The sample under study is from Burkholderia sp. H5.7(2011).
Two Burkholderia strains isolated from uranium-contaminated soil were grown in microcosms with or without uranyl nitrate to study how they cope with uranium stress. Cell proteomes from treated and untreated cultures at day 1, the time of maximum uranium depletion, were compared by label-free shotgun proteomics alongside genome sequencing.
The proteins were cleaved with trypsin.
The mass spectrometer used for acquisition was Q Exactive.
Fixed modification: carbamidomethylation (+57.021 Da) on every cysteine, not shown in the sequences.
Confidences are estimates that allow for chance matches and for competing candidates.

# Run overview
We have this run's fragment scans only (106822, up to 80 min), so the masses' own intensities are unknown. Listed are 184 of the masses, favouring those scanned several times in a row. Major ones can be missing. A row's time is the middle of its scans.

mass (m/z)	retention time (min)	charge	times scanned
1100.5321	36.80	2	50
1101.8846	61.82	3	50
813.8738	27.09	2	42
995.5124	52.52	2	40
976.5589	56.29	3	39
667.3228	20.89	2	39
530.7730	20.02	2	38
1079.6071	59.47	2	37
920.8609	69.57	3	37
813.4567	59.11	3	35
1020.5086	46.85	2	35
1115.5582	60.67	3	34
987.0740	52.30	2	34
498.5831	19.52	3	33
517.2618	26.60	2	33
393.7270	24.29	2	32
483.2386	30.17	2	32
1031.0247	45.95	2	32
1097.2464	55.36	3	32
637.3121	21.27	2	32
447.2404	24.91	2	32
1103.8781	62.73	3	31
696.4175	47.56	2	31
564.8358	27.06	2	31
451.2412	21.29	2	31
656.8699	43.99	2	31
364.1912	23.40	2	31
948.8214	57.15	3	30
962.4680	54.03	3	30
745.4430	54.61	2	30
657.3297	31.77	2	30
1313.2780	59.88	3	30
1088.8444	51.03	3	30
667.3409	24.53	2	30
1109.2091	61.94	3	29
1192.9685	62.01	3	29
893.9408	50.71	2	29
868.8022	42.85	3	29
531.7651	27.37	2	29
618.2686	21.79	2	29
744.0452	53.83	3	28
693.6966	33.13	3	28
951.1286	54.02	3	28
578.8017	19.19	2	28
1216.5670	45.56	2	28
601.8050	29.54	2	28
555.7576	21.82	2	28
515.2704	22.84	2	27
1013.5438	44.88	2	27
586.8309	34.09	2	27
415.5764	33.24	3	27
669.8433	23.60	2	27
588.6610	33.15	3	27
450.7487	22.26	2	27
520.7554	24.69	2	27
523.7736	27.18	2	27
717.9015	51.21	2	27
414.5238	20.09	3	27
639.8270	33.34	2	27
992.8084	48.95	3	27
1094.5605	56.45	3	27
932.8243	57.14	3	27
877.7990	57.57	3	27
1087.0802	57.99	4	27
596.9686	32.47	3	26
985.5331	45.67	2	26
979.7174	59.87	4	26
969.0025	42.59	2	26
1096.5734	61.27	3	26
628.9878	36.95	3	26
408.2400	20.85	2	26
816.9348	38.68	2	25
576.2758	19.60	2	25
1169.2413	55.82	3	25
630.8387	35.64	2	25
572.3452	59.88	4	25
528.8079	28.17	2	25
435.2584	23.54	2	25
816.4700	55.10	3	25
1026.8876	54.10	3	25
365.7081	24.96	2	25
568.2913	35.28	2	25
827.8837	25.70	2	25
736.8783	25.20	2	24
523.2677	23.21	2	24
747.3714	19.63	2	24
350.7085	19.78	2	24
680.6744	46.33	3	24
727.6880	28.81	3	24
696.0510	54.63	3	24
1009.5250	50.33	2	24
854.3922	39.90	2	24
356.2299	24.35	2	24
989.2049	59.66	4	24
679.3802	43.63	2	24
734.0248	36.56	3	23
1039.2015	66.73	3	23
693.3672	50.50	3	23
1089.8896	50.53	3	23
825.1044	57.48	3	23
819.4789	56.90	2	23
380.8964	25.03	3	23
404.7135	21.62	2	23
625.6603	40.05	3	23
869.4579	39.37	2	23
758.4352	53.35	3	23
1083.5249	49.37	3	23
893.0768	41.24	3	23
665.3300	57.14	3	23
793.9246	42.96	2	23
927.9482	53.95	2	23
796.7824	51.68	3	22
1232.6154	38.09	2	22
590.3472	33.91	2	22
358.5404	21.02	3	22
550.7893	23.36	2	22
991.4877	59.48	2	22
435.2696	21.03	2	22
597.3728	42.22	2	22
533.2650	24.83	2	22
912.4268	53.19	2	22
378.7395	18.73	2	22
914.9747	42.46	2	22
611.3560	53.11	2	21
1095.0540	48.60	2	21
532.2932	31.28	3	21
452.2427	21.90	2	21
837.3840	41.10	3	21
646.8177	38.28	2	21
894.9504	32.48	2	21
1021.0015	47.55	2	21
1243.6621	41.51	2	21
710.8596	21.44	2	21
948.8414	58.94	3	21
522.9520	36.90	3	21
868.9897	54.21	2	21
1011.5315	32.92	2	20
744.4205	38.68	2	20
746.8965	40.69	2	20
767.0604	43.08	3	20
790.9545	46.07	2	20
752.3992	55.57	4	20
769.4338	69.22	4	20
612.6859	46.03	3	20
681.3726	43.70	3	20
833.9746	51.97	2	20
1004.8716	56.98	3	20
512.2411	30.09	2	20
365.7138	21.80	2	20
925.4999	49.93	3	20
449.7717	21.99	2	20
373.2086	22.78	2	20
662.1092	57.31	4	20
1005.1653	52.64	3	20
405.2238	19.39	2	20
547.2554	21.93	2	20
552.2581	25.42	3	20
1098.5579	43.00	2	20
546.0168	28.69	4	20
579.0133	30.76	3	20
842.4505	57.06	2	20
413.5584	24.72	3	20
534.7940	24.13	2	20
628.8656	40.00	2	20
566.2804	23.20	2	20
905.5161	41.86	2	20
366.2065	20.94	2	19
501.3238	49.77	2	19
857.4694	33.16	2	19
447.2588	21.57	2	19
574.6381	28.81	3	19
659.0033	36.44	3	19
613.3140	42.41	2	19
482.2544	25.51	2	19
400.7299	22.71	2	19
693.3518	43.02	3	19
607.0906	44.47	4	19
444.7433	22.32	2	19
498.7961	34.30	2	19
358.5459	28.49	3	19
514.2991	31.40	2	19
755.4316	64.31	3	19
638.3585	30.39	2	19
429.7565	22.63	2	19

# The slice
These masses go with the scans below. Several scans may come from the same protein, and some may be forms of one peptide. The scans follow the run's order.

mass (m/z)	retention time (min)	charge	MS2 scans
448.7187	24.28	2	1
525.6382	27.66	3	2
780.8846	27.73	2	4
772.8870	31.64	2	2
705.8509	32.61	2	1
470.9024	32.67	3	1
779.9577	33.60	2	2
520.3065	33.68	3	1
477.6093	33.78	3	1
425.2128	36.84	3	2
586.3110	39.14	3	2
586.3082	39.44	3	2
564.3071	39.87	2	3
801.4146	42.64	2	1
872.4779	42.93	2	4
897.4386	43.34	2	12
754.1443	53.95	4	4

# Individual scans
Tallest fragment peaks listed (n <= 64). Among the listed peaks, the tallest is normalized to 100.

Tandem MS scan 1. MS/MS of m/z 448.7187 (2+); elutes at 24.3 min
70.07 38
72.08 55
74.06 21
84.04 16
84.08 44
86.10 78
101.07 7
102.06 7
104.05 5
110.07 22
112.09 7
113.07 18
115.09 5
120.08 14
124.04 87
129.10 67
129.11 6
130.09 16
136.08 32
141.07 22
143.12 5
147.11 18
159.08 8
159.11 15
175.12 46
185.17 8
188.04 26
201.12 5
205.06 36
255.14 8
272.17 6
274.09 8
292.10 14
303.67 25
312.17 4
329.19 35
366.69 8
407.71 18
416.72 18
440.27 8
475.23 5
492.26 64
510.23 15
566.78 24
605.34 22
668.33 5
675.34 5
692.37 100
Sequence: GM[Oxidation]SLYGPR
Probability correct: 99%
From: Glutathione hydrolase proenzyme (WJ96_08095, A0AAW3MPZ8, Burkholderia ubonensis)
Assigned peaks:
70.07	immonium P
86.10	immonium L/I
104.05	immonium M
112.09	immonium R-NH3
129.11	immonium R
136.08	immonium Y
141.07	b2-CH4SO
175.12	y1
201.12	internal SL
205.06	b2
255.14	y2-NH3
272.17	y2
274.09	b3-H2O
292.10	b3
312.17	y3-NH3
329.19	y3
416.72	precursor-CH4SO++
475.23	y4-NH3
492.26	y4
605.34	y5
675.34	y6-NH3
692.37	y6

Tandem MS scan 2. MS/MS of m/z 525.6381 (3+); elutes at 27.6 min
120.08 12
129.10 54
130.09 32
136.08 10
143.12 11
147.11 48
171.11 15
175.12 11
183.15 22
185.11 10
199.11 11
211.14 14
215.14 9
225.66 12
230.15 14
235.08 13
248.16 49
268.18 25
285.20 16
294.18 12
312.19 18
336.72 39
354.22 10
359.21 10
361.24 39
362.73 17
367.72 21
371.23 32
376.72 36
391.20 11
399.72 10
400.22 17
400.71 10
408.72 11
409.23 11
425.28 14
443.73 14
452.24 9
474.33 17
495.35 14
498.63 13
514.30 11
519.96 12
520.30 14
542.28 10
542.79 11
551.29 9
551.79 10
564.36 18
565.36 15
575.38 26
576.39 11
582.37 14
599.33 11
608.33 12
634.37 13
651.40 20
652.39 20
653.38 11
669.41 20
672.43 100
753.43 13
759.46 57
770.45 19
Sequence: KRPLSSM[Oxidation]SPTILTK
Probability correct: 99%
From: a variant or close relative of Glutathione hydrolase proenzyme (WJ96_08095, A0AAW3MPZ8, Burkholderia ubonensis)
Assigned peaks:
129.10	y1-H2O
130.09	y1-NH3
147.11	y1
171.11	internal PT-CO
183.15	internal PL-CO
199.11	internal PT
211.14	internal PL
215.14	internal TI
230.15	y2-H2O
235.08	internal SM[Oxidation]
248.16	y2
268.18	b2-NH3
285.20	b2
294.18	internal PTI-H2O
312.19	internal PTI
336.72	y6++
361.24	y3
371.23	y7-H2O++
399.72	b7-H2O++
400.22	b7-NH3++
408.72	b7++
409.23	b7++ iso1
425.28	internal PTIL
443.73	b8-NH3++
452.24	b8++
474.33	y4
519.96	precursor-NH3+++
520.30	precursor-NH3+++ iso1
542.28	b10-H2O++
542.79	b10-H2O++ iso1
551.29	b10++
551.79	b10++ iso1
564.36	b5-H2O
575.38	y5
582.37	b5
651.40	b6-H2O
669.41	b6
672.43	y6
759.46	y7

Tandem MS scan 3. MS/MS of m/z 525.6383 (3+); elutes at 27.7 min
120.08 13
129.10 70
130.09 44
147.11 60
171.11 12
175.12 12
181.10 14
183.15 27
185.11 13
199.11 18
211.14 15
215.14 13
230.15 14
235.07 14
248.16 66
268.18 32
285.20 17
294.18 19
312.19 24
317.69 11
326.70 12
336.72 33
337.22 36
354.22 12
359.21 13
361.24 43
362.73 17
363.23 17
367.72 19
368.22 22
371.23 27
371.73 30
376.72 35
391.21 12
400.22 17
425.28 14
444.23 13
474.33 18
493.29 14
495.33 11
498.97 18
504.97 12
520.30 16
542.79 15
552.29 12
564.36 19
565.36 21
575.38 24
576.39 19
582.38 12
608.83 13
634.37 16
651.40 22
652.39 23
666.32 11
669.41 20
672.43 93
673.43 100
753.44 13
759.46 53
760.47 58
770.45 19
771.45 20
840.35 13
The same precursor as scan 2 and at about the same time. Shared peaks include scan 2's y1, y2, y3, y4, y5, y6, y6++ and y7.
Sequence: KRPLSSM[Oxidation]SPTILTK
Probability correct: 99%
From: a variant or close relative of Glutathione hydrolase proenzyme (WJ96_08095, A0AAW3MPZ8, Burkholderia ubonensis)
Assigned peaks:
129.10	y1-H2O
130.09	y1-NH3
147.11	y1
171.11	internal PT-CO
181.10	internal PT-H2O
183.15	internal PL-CO
199.11	internal PT
211.14	internal PL
215.14	internal TI
230.15	y2-H2O
235.07	internal SM[Oxidation]
248.16	y2
268.18	b2-NH3
285.20	b2
294.18	internal PTI-H2O
312.19	internal PTI
336.72	y6++
361.24	y3
371.23	y7-H2O++
425.28	internal PTIL
474.33	y4
564.36	b5-H2O
575.38	y5
582.38	b5
651.40	b6-H2O
669.41	b6
672.43	y6
759.46	y7

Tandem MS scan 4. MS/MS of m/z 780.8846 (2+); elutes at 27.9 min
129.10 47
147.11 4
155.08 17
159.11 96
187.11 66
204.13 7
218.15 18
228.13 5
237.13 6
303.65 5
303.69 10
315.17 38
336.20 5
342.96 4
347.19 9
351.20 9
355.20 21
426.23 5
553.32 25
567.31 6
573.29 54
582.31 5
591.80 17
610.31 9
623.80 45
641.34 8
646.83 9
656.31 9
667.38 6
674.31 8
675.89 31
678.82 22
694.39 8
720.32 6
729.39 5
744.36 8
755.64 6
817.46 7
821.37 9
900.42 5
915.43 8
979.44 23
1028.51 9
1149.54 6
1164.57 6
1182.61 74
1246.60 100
Sequence: SVQPGLGTTM[Oxidation]PEKAE
Probability correct: 99%
From: a variant or close relative of Glutathione hydrolase proenzyme (WJ96_08095, A0AAW3MPZ8, Burkholderia ubonensis)
Assigned peaks:
155.08	internal PG
159.11	a2
187.11	b2
228.13	internal VQ
315.17	b3
347.19	y3
355.20	internal PEK
426.23	internal PEKA
573.29	y5
582.31	b6
591.80	y12-CH4SO++
623.80	y12++
678.82	y13-H2O++
720.32	y6
821.37	y7
915.43	y9-CH4SO
979.44	y9
1149.54	y11
1246.60	y12

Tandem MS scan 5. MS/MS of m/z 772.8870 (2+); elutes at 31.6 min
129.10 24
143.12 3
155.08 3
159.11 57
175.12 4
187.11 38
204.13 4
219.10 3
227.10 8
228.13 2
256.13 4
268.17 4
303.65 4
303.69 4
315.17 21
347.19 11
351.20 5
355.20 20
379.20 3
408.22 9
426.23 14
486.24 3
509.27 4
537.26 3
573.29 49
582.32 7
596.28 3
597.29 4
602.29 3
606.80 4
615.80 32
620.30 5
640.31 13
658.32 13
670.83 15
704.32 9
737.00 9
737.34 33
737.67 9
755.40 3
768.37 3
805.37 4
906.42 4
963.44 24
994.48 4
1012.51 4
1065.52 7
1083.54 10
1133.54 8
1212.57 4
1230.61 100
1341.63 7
Against scan 4, the neutral mass is about 16.00 Da lighter. The peaks in common include scan 4's b2, b3, b6, y3 and y5. Moved by the same mass: that scan's y6 to 704.32, y7 to 805.37, y9 to 963.44, y11 to 1133.54, y12 to 1230.61.
Sequence: SVQPGLGTTMPEKAE
Probability correct: 99%
From: a variant or close relative of Glutathione hydrolase proenzyme (WJ96_08095, A0AAW3MPZ8, Burkholderia ubonensis)
Assigned peaks:
155.08	internal PG
159.11	a2
187.11	b2
219.10	y2
227.10	internal PE
228.13	internal VQ
268.17	internal PGL
315.17	b3
347.19	y3
355.20	internal PEK
426.23	internal PEKA
573.29	y5
582.32	b6
606.80	y12-H2O++
615.80	y12++
670.83	y13-H2O++
704.32	y6
805.37	y7
906.42	y8
963.44	y9
1133.54	y11
1230.61	y12
1341.63	y13-NH3

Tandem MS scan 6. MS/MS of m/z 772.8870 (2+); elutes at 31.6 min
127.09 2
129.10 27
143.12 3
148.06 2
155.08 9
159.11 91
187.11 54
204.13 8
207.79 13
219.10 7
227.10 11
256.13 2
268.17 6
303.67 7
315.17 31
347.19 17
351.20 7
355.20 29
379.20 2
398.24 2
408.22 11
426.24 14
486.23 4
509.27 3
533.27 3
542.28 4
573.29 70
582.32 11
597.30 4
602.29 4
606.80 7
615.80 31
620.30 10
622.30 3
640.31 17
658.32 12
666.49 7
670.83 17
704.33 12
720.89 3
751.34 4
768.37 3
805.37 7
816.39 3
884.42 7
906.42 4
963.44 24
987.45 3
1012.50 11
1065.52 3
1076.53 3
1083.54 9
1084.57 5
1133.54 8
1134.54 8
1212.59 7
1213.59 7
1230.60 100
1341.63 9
The same precursor as scan 5 and at about the same time. The peaks in common include that scan's y3, y5, y6, y7, y8, y9, y12 and y12++.
Sequence: SVQPGLGTTMPEKAE
Probability correct: 99%
From: a variant or close relative of Glutathione hydrolase proenzyme (WJ96_08095, A0AAW3MPZ8, Burkholderia ubonensis)
Assigned peaks:
127.09	internal PG-CO
148.06	y1
155.08	internal PG
159.11	a2
187.11	b2
219.10	y2
227.10	internal PE
268.17	internal PGL
315.17	b3
347.19	y3
355.20	internal PEK
426.24	internal PEKA
573.29	y5
582.32	b6
606.80	y12-H2O++
615.80	y12++
670.83	y13-H2O++
704.33	y6
805.37	y7
906.42	y8
963.44	y9
1076.53	y10
1212.59	y12-H2O
1213.59	y12-H2O iso1
1230.60	y12
1341.63	y13-NH3

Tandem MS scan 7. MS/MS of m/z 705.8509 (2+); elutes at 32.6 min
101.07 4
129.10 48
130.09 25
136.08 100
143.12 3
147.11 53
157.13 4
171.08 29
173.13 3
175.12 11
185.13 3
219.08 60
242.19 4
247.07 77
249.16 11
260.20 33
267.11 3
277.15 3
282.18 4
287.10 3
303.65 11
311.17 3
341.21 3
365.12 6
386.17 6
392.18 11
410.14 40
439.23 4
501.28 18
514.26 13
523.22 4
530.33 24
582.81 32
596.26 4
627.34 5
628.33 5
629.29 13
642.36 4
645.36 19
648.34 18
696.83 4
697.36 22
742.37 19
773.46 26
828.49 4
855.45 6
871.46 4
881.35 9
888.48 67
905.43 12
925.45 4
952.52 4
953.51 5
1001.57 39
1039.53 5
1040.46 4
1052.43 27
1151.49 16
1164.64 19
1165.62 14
Sequence: not identified

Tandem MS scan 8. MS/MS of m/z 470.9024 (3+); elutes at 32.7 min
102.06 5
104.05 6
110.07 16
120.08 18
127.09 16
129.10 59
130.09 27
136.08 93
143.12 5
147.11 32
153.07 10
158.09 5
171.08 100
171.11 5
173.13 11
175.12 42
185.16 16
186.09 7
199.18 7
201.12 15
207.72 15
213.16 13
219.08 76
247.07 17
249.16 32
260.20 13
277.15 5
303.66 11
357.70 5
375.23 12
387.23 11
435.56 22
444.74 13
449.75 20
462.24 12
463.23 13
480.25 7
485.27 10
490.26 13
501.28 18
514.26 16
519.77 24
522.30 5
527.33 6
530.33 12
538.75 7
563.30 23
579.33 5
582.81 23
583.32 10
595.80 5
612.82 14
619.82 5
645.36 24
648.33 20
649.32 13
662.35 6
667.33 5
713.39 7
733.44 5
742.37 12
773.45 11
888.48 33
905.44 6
Sequence: no peptide assigned

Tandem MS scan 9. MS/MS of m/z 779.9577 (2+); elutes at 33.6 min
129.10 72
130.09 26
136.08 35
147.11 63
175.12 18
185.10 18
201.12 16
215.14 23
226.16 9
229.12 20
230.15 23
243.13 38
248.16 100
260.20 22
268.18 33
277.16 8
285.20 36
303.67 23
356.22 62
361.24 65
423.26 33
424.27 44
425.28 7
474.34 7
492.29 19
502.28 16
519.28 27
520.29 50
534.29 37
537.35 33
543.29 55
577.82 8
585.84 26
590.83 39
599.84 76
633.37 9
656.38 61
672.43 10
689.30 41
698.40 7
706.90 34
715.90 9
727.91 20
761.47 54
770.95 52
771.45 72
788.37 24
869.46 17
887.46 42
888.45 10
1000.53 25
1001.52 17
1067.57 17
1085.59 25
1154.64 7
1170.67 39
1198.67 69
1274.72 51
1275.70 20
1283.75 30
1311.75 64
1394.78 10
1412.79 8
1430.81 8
Against scan 2, the neutral mass is about 15.99 Da lighter. The peaks in common include scan 2's b2, y1, y2, y3, y4 and y6. Shifted by that mass, divided by the ion's charge: scan 2's b10++ to 543.29.
Sequence: KRPLSSMSPTILTK
Probability correct: 99%
From: a variant or close relative of Glutathione hydrolase proenzyme (WJ96_08095, A0AAW3MPZ8, Burkholderia ubonensis)
Assigned peaks:
129.10	y1-H2O
130.09	y1-NH3
147.11	y1
201.12	internal LS
215.14	internal TI
230.15	y2-H2O
248.16	y2
268.18	b2-NH3
285.20	b2
361.24	y3
425.28	internal PTIL
474.34	y4
534.29	b10-H2O++
543.29	b10++
590.83	b11-H2O++
599.84	b11++
656.38	b12++
672.43	y6
706.90	b13++
715.90	y13++
770.95	precursor-H2O++
771.45	precursor-NH3++
869.46	b8-H2O
887.46	b8
1067.57	b10-H2O
1085.59	b10
1170.67	a11
1198.67	b11
1274.72	y12
1283.75	a12
1311.75	b12
1394.78	b13-H2O
1412.79	b13
1430.81	y13

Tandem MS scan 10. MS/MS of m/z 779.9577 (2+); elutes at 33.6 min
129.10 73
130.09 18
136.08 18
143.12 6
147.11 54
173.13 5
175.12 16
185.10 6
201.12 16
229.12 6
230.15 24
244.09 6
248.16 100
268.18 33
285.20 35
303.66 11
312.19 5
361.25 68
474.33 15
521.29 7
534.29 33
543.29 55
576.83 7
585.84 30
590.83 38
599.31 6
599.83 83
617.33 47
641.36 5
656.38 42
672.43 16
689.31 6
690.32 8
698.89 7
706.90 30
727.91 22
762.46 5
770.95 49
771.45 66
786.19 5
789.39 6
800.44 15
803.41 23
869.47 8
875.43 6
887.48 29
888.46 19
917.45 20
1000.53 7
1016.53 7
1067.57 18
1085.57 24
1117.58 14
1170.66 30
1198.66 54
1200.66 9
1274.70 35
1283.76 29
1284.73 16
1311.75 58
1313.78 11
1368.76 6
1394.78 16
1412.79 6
The same precursor as scan 9 and at about the same time. Shared peaks include that scan's b13, b13++, y1, y2, y3, y4, y6 and y12.
Sequence: KRPLSSMSPTILTK
Probability correct: 99%
From: a variant or close relative of Glutathione hydrolase proenzyme (WJ96_08095, A0AAW3MPZ8, Burkholderia ubonensis)
Assigned peaks:
129.10	y1-H2O
130.09	y1-NH3
147.11	y1
173.13	internal LS-CO
201.12	internal LS
230.15	y2-H2O
248.16	y2
268.18	b2-NH3
285.20	b2
312.19	internal PTI
361.25	y3
474.33	y4
534.29	b10-H2O++
543.29	b10++
590.83	b11-H2O++
599.83	b11++
656.38	b12++
672.43	y6
706.90	b13++
770.95	precursor-H2O++
771.45	precursor-NH3++
800.44	b7
869.47	b8-H2O
887.48	b8
1067.57	b10-H2O
1085.57	b10
1170.66	a11
1198.66	b11
1274.70	y12
1311.75	b12
1394.78	b13-H2O
1412.79	b13

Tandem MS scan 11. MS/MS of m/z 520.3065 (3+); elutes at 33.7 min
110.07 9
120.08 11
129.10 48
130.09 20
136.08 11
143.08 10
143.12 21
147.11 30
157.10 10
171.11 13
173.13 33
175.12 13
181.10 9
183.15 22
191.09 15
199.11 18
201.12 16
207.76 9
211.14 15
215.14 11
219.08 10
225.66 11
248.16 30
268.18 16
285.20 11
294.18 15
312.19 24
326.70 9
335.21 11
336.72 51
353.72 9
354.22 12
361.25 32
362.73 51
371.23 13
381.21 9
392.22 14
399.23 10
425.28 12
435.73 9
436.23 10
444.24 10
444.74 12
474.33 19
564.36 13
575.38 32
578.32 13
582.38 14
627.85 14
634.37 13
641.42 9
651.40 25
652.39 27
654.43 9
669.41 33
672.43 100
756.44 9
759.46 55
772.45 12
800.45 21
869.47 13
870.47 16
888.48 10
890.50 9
The same neutral mass as scan 9, at another charge and at about the same time. The peaks in common include scan 9's b2, y1, y2, y3, y4 and y6.
Sequence: KRPLSSMSPTILTK
Probability correct: 99%
From: a variant or close relative of Glutathione hydrolase proenzyme (WJ96_08095, A0AAW3MPZ8, Burkholderia ubonensis)
Assigned peaks:
129.10	y1-H2O
130.09	y1-NH3
147.11	y1
171.11	internal PT-CO
173.13	internal LS-CO
181.10	internal PT-H2O
183.15	internal PL-CO
191.09	internal SM-CO
199.11	internal PT
201.12	internal LS
211.14	internal PL
215.14	internal TI
219.08	internal SM
248.16	y2
268.18	b2-NH3
285.20	b2
294.18	internal PTI-H2O
312.19	internal PTI
326.70	b6-NH3++
335.21	b6++
336.72	y6++
361.25	y3
371.23	y7-H2O++
392.22	b7-NH3++
399.23	internal SPTI
425.28	internal PTIL
435.73	b8-NH3++
444.24	b8++
474.33	y4
564.36	b5-H2O
575.38	y5
582.38	b5
641.42	a6
651.40	b6-H2O
669.41	b6
672.43	y6
759.46	y7
772.45	a7
800.45	b7
869.47	b8-H2O
890.50	y8

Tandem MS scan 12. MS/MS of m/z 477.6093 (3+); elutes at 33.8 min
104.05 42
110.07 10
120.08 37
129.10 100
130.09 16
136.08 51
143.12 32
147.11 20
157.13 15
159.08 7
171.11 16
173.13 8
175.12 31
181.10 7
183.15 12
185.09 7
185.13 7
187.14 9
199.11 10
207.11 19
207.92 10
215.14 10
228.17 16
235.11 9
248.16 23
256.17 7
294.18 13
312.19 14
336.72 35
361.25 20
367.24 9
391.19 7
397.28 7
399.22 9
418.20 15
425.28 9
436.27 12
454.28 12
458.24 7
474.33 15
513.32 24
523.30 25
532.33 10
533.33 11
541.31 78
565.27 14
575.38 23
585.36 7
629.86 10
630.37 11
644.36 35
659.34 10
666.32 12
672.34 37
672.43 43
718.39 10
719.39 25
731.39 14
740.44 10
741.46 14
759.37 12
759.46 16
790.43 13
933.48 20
Relative to scan 11, this peptide measures about 128.09 Da lighter. Recurring here: that scan's y1, y2, y3, y4, y5, y6, y6++ and y7. Shifted by that mass: that scan's b5 to 454.28 (b4 here), b6 to 541.31 (b5 here).
Sequence: RPLSSMSPTILTK
Probability correct: 99%
From: a variant or close relative of Glutathione hydrolase proenzyme (WJ96_08095, A0AAW3MPZ8, Burkholderia ubonensis)
Assigned peaks:
104.05	immonium M
129.10	y1-H2O
130.09	y1-NH3
147.11	y1
171.11	internal PT-CO
175.12	b3-H2O++
181.10	internal PT-H2O
185.09	internal SP
187.14	internal TI-CO
199.11	internal PT
215.14	internal TI
248.16	y2
294.18	internal PTI-H2O
312.19	internal PTI
336.72	y6++
361.25	y3
367.24	b3
399.22	internal SPTI
425.28	internal PTIL
436.27	b4-H2O
454.28	b4
474.33	y4
513.32	a5
523.30	b5-H2O
541.31	b5
575.38	y5
672.43	y6
759.46	y7

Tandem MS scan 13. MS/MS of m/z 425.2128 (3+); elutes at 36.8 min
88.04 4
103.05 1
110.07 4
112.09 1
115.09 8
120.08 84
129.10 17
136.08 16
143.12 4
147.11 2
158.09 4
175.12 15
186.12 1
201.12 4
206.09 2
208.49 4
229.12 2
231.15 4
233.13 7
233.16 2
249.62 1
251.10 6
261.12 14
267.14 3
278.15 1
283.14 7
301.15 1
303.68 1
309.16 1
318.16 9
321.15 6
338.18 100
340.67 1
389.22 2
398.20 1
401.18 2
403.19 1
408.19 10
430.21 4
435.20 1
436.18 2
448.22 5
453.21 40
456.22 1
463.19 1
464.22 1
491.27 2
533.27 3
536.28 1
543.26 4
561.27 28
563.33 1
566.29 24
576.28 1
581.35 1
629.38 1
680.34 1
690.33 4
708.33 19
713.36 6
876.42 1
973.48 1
Sequence: DGKPYFIDYR
Probability correct: 50%
Other possibilities: DGKPYFLDYR (confidence 50%)
The I/L forms fit the peaks equally well.
From: Glutathione hydrolase proenzyme (WJ96_08095, A0AAW3MPZ8, Burkholderia ubonensis)
Assigned peaks (top candidate):
88.04	a1
112.09	immonium R-NH3
120.08	immonium F
136.08	immonium Y
158.09	y1-NH3
175.12	y1
186.12	internal GK
201.12	internal ID-CO
229.12	internal ID
233.13	internal PY-CO
261.12	internal PY
283.14	b3-H2O
301.15	b3
321.15	y2-NH3
338.18	y2
389.22	internal KPY
398.20	b4
408.19	internal PYF
430.21	y6-NH3++
435.20	y3-H2O
436.18	y3-NH3
453.21	y3
533.27	a5
543.26	b5-H2O
561.27	b5
566.29	y4
680.34	a6
690.33	b6-H2O
708.33	b6
713.36	y5
876.42	y6
973.48	y7

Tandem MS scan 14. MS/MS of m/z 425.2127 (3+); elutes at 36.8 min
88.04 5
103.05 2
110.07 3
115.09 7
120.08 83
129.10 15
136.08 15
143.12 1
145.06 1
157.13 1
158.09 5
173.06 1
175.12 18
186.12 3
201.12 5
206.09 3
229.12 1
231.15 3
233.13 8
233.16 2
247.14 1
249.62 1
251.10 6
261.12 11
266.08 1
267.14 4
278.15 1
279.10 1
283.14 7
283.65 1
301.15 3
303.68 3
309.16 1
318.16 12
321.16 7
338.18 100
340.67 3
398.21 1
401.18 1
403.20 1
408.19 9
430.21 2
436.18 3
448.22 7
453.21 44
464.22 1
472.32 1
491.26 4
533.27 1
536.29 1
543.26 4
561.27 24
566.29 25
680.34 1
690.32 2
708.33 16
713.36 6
Sequence: DGKPYFIDYR
Probability correct: 50%
Other possibilities: DGKPYFLDYR (confidence 50%)
The I/L forms fit the peaks equally well.
From: Glutathione hydrolase proenzyme (WJ96_08095, A0AAW3MPZ8, Burkholderia ubonensis)
Assigned peaks (top candidate):
88.04	a1
120.08	immonium F
136.08	immonium Y
145.06	a2
158.09	y1-NH3
173.06	b2
175.12	y1
186.12	internal GK
201.12	internal ID-CO
229.12	internal ID
233.13	internal PY-CO
251.10	internal DY-CO
261.12	internal PY
279.10	internal DY
283.14	b3-H2O
283.65	y4++
301.15	b3
321.16	y2-NH3
338.18	y2
398.21	b4
408.19	internal PYF
436.18	y3-NH3
453.21	y3
533.27	a5
536.29	internal KPYF
543.26	b5-H2O
561.27	b5
566.29	y4
680.34	a6
690.32	b6-H2O
708.33	b6
713.36	y5

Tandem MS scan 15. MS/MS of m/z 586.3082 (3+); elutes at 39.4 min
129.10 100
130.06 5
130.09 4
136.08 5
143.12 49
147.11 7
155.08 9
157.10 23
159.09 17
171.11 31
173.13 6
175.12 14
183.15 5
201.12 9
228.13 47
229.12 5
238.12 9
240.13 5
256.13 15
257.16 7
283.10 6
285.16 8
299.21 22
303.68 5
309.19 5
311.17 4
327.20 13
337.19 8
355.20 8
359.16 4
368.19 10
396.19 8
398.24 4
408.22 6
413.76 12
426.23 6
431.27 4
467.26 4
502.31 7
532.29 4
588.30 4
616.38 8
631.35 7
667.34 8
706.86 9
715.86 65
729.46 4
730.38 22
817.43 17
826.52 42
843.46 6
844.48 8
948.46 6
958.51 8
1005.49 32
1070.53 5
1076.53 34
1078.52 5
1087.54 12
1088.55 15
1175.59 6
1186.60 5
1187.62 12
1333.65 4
Sequence: AVGVPGTVAGMWEAQKR
Probability correct: 99%
From: Glutathione hydrolase proenzyme (WJ96_08095, A0AAW3MPZ8, Burkholderia ubonensis)
Assigned peaks:
129.10	internal VG-CO
143.12	a2
155.08	internal PG
157.10	internal VG
159.09	immonium W
171.11	b2
173.13	internal TV-CO
175.12	y1
201.12	internal TV
228.13	b3
238.12	internal PGT-H2O
256.13	internal PGT
299.21	a4
309.19	b4-H2O
311.17	internal GVPG
327.20	b4
426.23	internal PGTVA
431.27	y3
502.31	y4
588.30	y10++
631.35	y5
667.34	y12++
706.86	y13-H2O++
715.86	y13++
817.43	y6
1005.49	y8
1076.53	y9
1175.59	y10

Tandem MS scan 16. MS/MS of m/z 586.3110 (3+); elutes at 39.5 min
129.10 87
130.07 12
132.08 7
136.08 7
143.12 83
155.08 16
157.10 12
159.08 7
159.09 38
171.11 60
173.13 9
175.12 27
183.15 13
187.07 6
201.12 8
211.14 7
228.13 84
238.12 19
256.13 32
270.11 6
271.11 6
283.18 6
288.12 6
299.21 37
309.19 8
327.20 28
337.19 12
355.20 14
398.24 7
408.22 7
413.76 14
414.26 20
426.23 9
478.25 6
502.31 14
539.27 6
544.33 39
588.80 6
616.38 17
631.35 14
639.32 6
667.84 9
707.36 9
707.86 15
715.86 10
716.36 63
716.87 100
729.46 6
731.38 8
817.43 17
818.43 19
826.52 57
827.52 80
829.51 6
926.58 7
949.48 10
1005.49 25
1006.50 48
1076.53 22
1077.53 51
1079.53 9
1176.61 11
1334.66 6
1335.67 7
Same precursor as scan 15 and at about the same time. Recurring here: that scan's b4, y1, y4, y5, y6, y8, y9 and y13++.
Sequence: AVGVPGTVAGMWEAQKR
Probability correct: 99%
From: Glutathione hydrolase proenzyme (WJ96_08095, A0AAW3MPZ8, Burkholderia ubonensis)
Assigned peaks:
143.12	a2
159.09	immonium W
171.11	b2
175.12	y1
228.13	b3
238.12	internal PGT-H2O
256.13	internal PGT
299.21	a4
309.19	b4-H2O
327.20	b4
355.20	internal VPGT
426.23	internal PGTVA
502.31	y4
631.35	y5
715.86	y13++
817.43	y6
1005.49	y8
1076.53	y9

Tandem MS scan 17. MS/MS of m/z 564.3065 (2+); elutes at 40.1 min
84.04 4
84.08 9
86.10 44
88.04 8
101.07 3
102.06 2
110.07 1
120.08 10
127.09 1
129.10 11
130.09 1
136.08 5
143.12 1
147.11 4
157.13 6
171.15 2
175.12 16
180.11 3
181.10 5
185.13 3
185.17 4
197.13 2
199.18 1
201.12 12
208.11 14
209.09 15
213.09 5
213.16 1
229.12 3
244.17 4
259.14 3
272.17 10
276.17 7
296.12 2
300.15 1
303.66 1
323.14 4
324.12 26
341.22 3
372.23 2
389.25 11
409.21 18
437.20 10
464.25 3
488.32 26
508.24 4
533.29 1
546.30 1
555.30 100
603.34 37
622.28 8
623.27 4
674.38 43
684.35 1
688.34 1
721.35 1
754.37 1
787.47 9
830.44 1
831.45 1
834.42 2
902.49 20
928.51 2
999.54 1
Sequence: QPDLADVLTR
Probability correct: 99%
From: Glutathione hydrolase proenzyme (WJ96_08095, A0AAW3MPZ8, Burkholderia ubonensis)
Assigned peaks:
84.04	immonium Q-NH3
86.10	immonium L/I
88.04	immonium D
101.07	a1
157.13	internal LA-CO
175.12	y1
185.13	internal LA
185.17	internal VL-CO
201.12	internal DL-CO
208.11	b2-H2O
209.09	b2-NH3
213.09	internal PD
213.16	internal VL
229.12	internal DL
259.14	y2-NH3
276.17	y2
300.15	internal DLA
323.14	b3-H2O
324.12	b3-NH3
372.23	y3-NH3
389.25	y3
437.20	b4-NH3
488.32	y4
508.24	b5-NH3
555.30	precursor-H2O++
603.34	y5
622.28	b6-H2O
623.27	b6-NH3
674.38	y6
721.35	b7-H2O
787.47	y7
902.49	y8
999.54	y9

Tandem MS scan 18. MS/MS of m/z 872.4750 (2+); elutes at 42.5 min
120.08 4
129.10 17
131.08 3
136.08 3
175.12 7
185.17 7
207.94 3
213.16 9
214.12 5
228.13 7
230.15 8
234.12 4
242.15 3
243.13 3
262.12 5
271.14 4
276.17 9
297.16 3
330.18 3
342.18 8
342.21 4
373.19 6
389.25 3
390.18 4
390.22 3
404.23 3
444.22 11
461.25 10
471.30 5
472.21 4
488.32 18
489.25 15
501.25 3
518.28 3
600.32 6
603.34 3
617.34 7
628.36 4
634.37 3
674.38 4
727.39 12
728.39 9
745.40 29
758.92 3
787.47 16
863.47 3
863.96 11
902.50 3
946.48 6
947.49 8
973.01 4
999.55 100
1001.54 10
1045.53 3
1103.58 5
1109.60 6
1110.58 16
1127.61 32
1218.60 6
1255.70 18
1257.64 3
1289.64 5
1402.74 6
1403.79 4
Against scan 17, the neutral mass is about 616.34 Da heavier. The peaks in common include scan 17's y2, y3, y4, y5, y6, y7, y8 and y9.
Sequence: AGVNFKQPDLADVLTR
Probability correct: 99%
From: Glutathione hydrolase proenzyme (WJ96_08095, A0AAW3MPZ8, Burkholderia ubonensis)
Assigned peaks:
120.08	immonium F
175.12	y1
185.17	internal VL-CO
213.16	internal VL
214.12	internal VN
228.13	b3
234.12	internal NF-CO
262.12	internal NF
271.14	internal GVN
276.17	y2
342.18	b4
389.25	y3
404.23	internal FKQ
461.25	a5
471.30	y4-NH3
488.32	y4
489.25	b5
518.28	internal NFKQ
600.32	b6-NH3
603.34	y5
617.34	b6
628.36	y11++
674.38	y6
727.39	b7-H2O
745.40	b7
758.92	y13++
787.47	y7
863.47	precursor-H2O++
863.96	precursor-NH3++
902.50	y8
999.55	y9
1109.60	y10-H2O
1110.58	y10-NH3
1127.61	y10
1255.70	y11

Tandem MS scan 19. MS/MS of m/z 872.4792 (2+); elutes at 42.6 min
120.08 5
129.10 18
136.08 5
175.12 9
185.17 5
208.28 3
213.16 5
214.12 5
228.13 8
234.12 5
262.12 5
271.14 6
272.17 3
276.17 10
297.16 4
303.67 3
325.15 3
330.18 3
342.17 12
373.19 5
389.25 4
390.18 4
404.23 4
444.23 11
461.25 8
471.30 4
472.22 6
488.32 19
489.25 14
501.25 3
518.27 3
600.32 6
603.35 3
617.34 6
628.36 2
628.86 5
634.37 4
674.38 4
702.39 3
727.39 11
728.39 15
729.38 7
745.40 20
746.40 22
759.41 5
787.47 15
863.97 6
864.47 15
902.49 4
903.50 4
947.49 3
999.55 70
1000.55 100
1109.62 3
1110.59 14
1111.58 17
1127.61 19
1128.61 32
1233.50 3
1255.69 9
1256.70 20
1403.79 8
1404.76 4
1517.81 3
The same precursor as scan 18 and at about the same time. Recurring here: scan 18's y5, y6, y7, y8, y9, y10, y11 and y11++.
Sequence: AGVNFKQPDLADVLTR
Probability correct: 99%
From: Glutathione hydrolase proenzyme (WJ96_08095, A0AAW3MPZ8, Burkholderia ubonensis)
Assigned peaks:
120.08	immonium F
175.12	y1
185.17	internal VL-CO
213.16	internal VL
214.12	internal VN
228.13	b3
234.12	internal NF-CO
262.12	internal NF
271.14	internal GVN
276.17	y2
325.15	b4-NH3
389.25	y3
404.23	internal FKQ
461.25	a5
471.30	y4-NH3
472.22	b5-NH3
488.32	y4
489.25	b5
518.27	internal NFKQ
600.32	b6-NH3
603.35	y5
617.34	b6
628.36	y11++
674.38	y6
727.39	b7-H2O
745.40	b7
787.47	y7
863.97	precursor-NH3++
902.49	y8
903.50	y8 iso1
999.55	y9
1110.59	y10-NH3
1111.58	y10-NH3 iso1
1127.61	y10
1255.69	y11

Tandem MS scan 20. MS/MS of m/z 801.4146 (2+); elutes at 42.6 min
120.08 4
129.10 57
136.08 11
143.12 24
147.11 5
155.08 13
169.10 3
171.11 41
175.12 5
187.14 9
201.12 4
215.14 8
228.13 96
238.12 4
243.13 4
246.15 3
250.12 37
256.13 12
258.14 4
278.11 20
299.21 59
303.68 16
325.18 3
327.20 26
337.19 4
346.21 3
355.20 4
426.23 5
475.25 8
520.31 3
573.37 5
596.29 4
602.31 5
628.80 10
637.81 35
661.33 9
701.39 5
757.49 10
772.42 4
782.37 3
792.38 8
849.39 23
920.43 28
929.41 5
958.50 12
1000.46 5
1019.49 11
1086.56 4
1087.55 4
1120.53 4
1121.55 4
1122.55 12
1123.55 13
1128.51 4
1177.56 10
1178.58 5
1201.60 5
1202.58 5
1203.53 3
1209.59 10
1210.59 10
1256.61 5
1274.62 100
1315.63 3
Sequence: AVGVPGTVAGMWEAQK selected as M+1
Probability correct: 99%
From: Glutathione hydrolase proenzyme (WJ96_08095, A0AAW3MPZ8, Burkholderia ubonensis)
Assigned peaks:
129.10	y1-H2O
143.12	a2
147.11	y1
155.08	internal PG
171.11	b2
201.12	internal TV
228.13	b3
238.12	internal PGT-H2O
256.13	internal PGT
258.14	y2-NH3
299.21	a4
327.20	b4
346.21	y3
355.20	internal VPGT
426.23	internal PGTVA
475.25	y4
628.80	y12-H2O++
637.81	y12++
661.33	y5
792.38	y6
849.39	y7
920.43	y8
1019.49	y9
1120.53	y10
1177.56	y11
1256.61	y12-H2O
1274.62	y12

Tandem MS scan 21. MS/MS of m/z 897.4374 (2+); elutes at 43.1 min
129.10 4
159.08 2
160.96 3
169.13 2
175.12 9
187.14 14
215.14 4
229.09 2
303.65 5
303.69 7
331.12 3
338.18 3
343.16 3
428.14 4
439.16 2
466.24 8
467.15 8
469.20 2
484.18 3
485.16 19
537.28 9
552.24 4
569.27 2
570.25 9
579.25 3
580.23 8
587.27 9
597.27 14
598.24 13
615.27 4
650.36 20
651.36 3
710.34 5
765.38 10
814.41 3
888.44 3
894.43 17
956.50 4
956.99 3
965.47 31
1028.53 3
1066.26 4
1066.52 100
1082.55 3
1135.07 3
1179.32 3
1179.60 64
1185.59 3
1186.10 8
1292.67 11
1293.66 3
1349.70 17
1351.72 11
Sequence: TGDGNGLITAEDLAQYR
Probability correct: 99%
From: a variant or close relative of Glutathione hydrolase proenzyme (WJ96_08095, A0AAW3MPZ8, Burkholderia ubonensis)
Assigned peaks:
159.08	b2
175.12	y1
187.14	internal IT-CO
215.14	internal IT
229.09	internal GNG
331.12	b4
338.18	y2
428.14	b5-NH3
466.24	y3
484.18	b6-H2O
485.16	b6-NH3
537.28	y4
587.27	a7
597.27	b7-H2O
598.24	b7-NH3
615.27	b7
650.36	y5
710.34	b8-H2O
765.38	y6
888.44	precursor-H2O++
894.43	y7
965.47	y8
1066.52	y9
1179.60	y10
1292.67	y11
1349.70	y12

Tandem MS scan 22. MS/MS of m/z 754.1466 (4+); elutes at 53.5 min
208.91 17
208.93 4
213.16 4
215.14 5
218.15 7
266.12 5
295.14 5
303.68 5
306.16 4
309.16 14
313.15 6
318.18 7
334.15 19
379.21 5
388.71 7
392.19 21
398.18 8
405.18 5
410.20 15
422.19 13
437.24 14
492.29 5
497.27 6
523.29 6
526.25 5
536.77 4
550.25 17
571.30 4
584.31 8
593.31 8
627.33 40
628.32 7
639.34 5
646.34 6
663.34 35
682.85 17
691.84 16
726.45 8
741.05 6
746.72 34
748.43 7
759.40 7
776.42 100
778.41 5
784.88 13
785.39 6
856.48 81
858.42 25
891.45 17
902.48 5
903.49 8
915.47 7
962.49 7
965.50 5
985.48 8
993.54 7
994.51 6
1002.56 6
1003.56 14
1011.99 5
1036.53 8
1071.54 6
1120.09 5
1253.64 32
Sequence: FHHQLLPPNTIFWEPYHPIEGELAK
Probability correct: 90%
From: a variant or close relative of Glutathione hydrolase proenzyme (WJ96_08095, A0AAW3MPZ8, Burkholderia ubonensis)
Assigned peaks:
215.14	internal TI
218.15	y2
266.12	internal HQ
295.14	internal PNT-H2O
306.16	internal FW-CO
309.16	internal PPN
313.15	internal PNT
334.15	internal FW
379.21	internal HQL
388.71	b6++
398.18	internal PYH
410.20	internal PPNT
422.19	b3
437.24	b7++
492.29	internal HQLL
497.27	y9++
523.29	internal PPNTI
526.25	internal PIEGE
550.25	b4
584.31	b10-H2O++
593.31	b10++
627.33	y11++
628.32	y6-H2O
639.34	internal PIEGEL
646.34	y6
663.34	b5
682.85	y12-H2O++
691.84	y12++
746.72	y19+++
748.43	a6
759.40	b6-NH3
776.42	b6
784.88	y13++
856.48	y8
858.42	y14++
965.50	y16++
993.54	y9
1253.64	y11

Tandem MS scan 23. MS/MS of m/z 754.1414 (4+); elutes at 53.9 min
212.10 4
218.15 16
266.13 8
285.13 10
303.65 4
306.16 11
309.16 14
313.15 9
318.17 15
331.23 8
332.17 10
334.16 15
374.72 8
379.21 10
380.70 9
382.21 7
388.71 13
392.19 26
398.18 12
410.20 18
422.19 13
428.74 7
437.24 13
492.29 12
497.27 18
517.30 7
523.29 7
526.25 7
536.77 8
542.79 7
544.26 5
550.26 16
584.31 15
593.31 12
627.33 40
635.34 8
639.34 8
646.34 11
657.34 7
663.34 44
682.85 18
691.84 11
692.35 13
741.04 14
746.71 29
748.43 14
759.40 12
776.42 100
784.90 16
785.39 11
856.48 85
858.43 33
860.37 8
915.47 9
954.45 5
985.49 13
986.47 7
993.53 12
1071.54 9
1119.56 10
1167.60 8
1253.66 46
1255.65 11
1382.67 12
The same precursor as scan 22 and at about the same time. The peaks in common include that scan's y9, y9++, y11, y11++, y12++, y13++, y14++ and y19+++.
Sequence: FHHQLLPPNTIFWEPYHPIEGELAK
Probability correct: 99%
From: a variant or close relative of Glutathione hydrolase proenzyme (WJ96_08095, A0AAW3MPZ8, Burkholderia ubonensis)
Assigned peaks:
212.10	internal PN
218.15	y2
266.13	internal HQ
285.13	b2
306.16	internal FW-CO
309.16	internal PPN
313.15	internal PNT
331.23	y3
332.17	b5++
334.16	internal FW
379.21	internal HQL
388.71	b6++
398.18	internal PYH
410.20	internal PPNT
422.19	b3
428.74	y8++
437.24	b7++
492.29	internal HQLL
497.27	y9++
517.30	y5
523.29	internal PPNTI
526.25	internal PIEGE
542.79	b9++
550.26	b4
584.31	b10-H2O++
593.31	b10++
627.33	y11++
635.34	a5
646.34	y6
663.34	b5
682.85	y12-H2O++
691.84	y12++
692.35	y12++ iso1
746.71	y19+++
748.43	a6
759.40	b6-NH3
776.42	b6
784.90	y13++
856.48	y8
858.43	y14++
993.53	y9
1119.56	y19++
1167.60	b10-H2O
1253.66	y11
1382.67	y12

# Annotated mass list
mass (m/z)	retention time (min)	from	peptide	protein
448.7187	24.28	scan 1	GM[Oxidation]SLYGPR	Glutathione hydrolase proenzyme (A0AAW3MPZ8)
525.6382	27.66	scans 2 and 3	KRPLSSM[Oxidation]SPTILTK	a variant or close relative of Glutathione hydrolase proenzyme (A0AAW3MPZ8)
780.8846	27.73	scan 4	SVQPGLGTTM[Oxidation]PEKAE	a variant or close relative of Glutathione hydrolase proenzyme (A0AAW3MPZ8)
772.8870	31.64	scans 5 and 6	SVQPGLGTTMPEKAE	a variant or close relative of Glutathione hydrolase proenzyme (A0AAW3MPZ8)
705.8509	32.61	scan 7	no label	-
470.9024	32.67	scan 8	no label	-
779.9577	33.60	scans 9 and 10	KRPLSSMSPTILTK	a variant or close relative of Glutathione hydrolase proenzyme (A0AAW3MPZ8)
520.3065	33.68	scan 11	KRPLSSMSPTILTK	a variant or close relative of Glutathione hydrolase proenzyme (A0AAW3MPZ8)
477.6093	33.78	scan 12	RPLSSMSPTILTK	a variant or close relative of Glutathione hydrolase proenzyme (A0AAW3MPZ8)
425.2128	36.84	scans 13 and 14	DGKPYFIDYR (I or L uncertain)	Glutathione hydrolase proenzyme (A0AAW3MPZ8)
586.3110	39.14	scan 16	AVGVPGTVAGMWEAQKR	Glutathione hydrolase proenzyme (A0AAW3MPZ8)
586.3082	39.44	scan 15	AVGVPGTVAGMWEAQKR	Glutathione hydrolase proenzyme (A0AAW3MPZ8)
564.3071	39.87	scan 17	QPDLADVLTR	Glutathione hydrolase proenzyme (A0AAW3MPZ8)
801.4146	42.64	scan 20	AVGVPGTVAGMWEAQK selected as M+1	Glutathione hydrolase proenzyme (A0AAW3MPZ8)
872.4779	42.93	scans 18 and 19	AGVNFKQPDLADVLTR	Glutathione hydrolase proenzyme (A0AAW3MPZ8)
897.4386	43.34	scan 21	TGDGNGLITAEDLAQYR	a variant or close relative of Glutathione hydrolase proenzyme (A0AAW3MPZ8)
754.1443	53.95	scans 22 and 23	FHHQLLPPNTIFWEPYHPIEGELAK	a variant or close relative of Glutathione hydrolase proenzyme (A0AAW3MPZ8)

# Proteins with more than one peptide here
- Scans 1, 2, 3, 4, 5, 6, 9, 10, 11, 12, 13, 14, 15, 16, 17, 18, 19, 20, 21, 22 and 23: 11 peptides of Glutathione hydrolase proenzyme (WJ96_08095, A0AAW3MPZ8, Burkholderia ubonensis) or of its close relatives.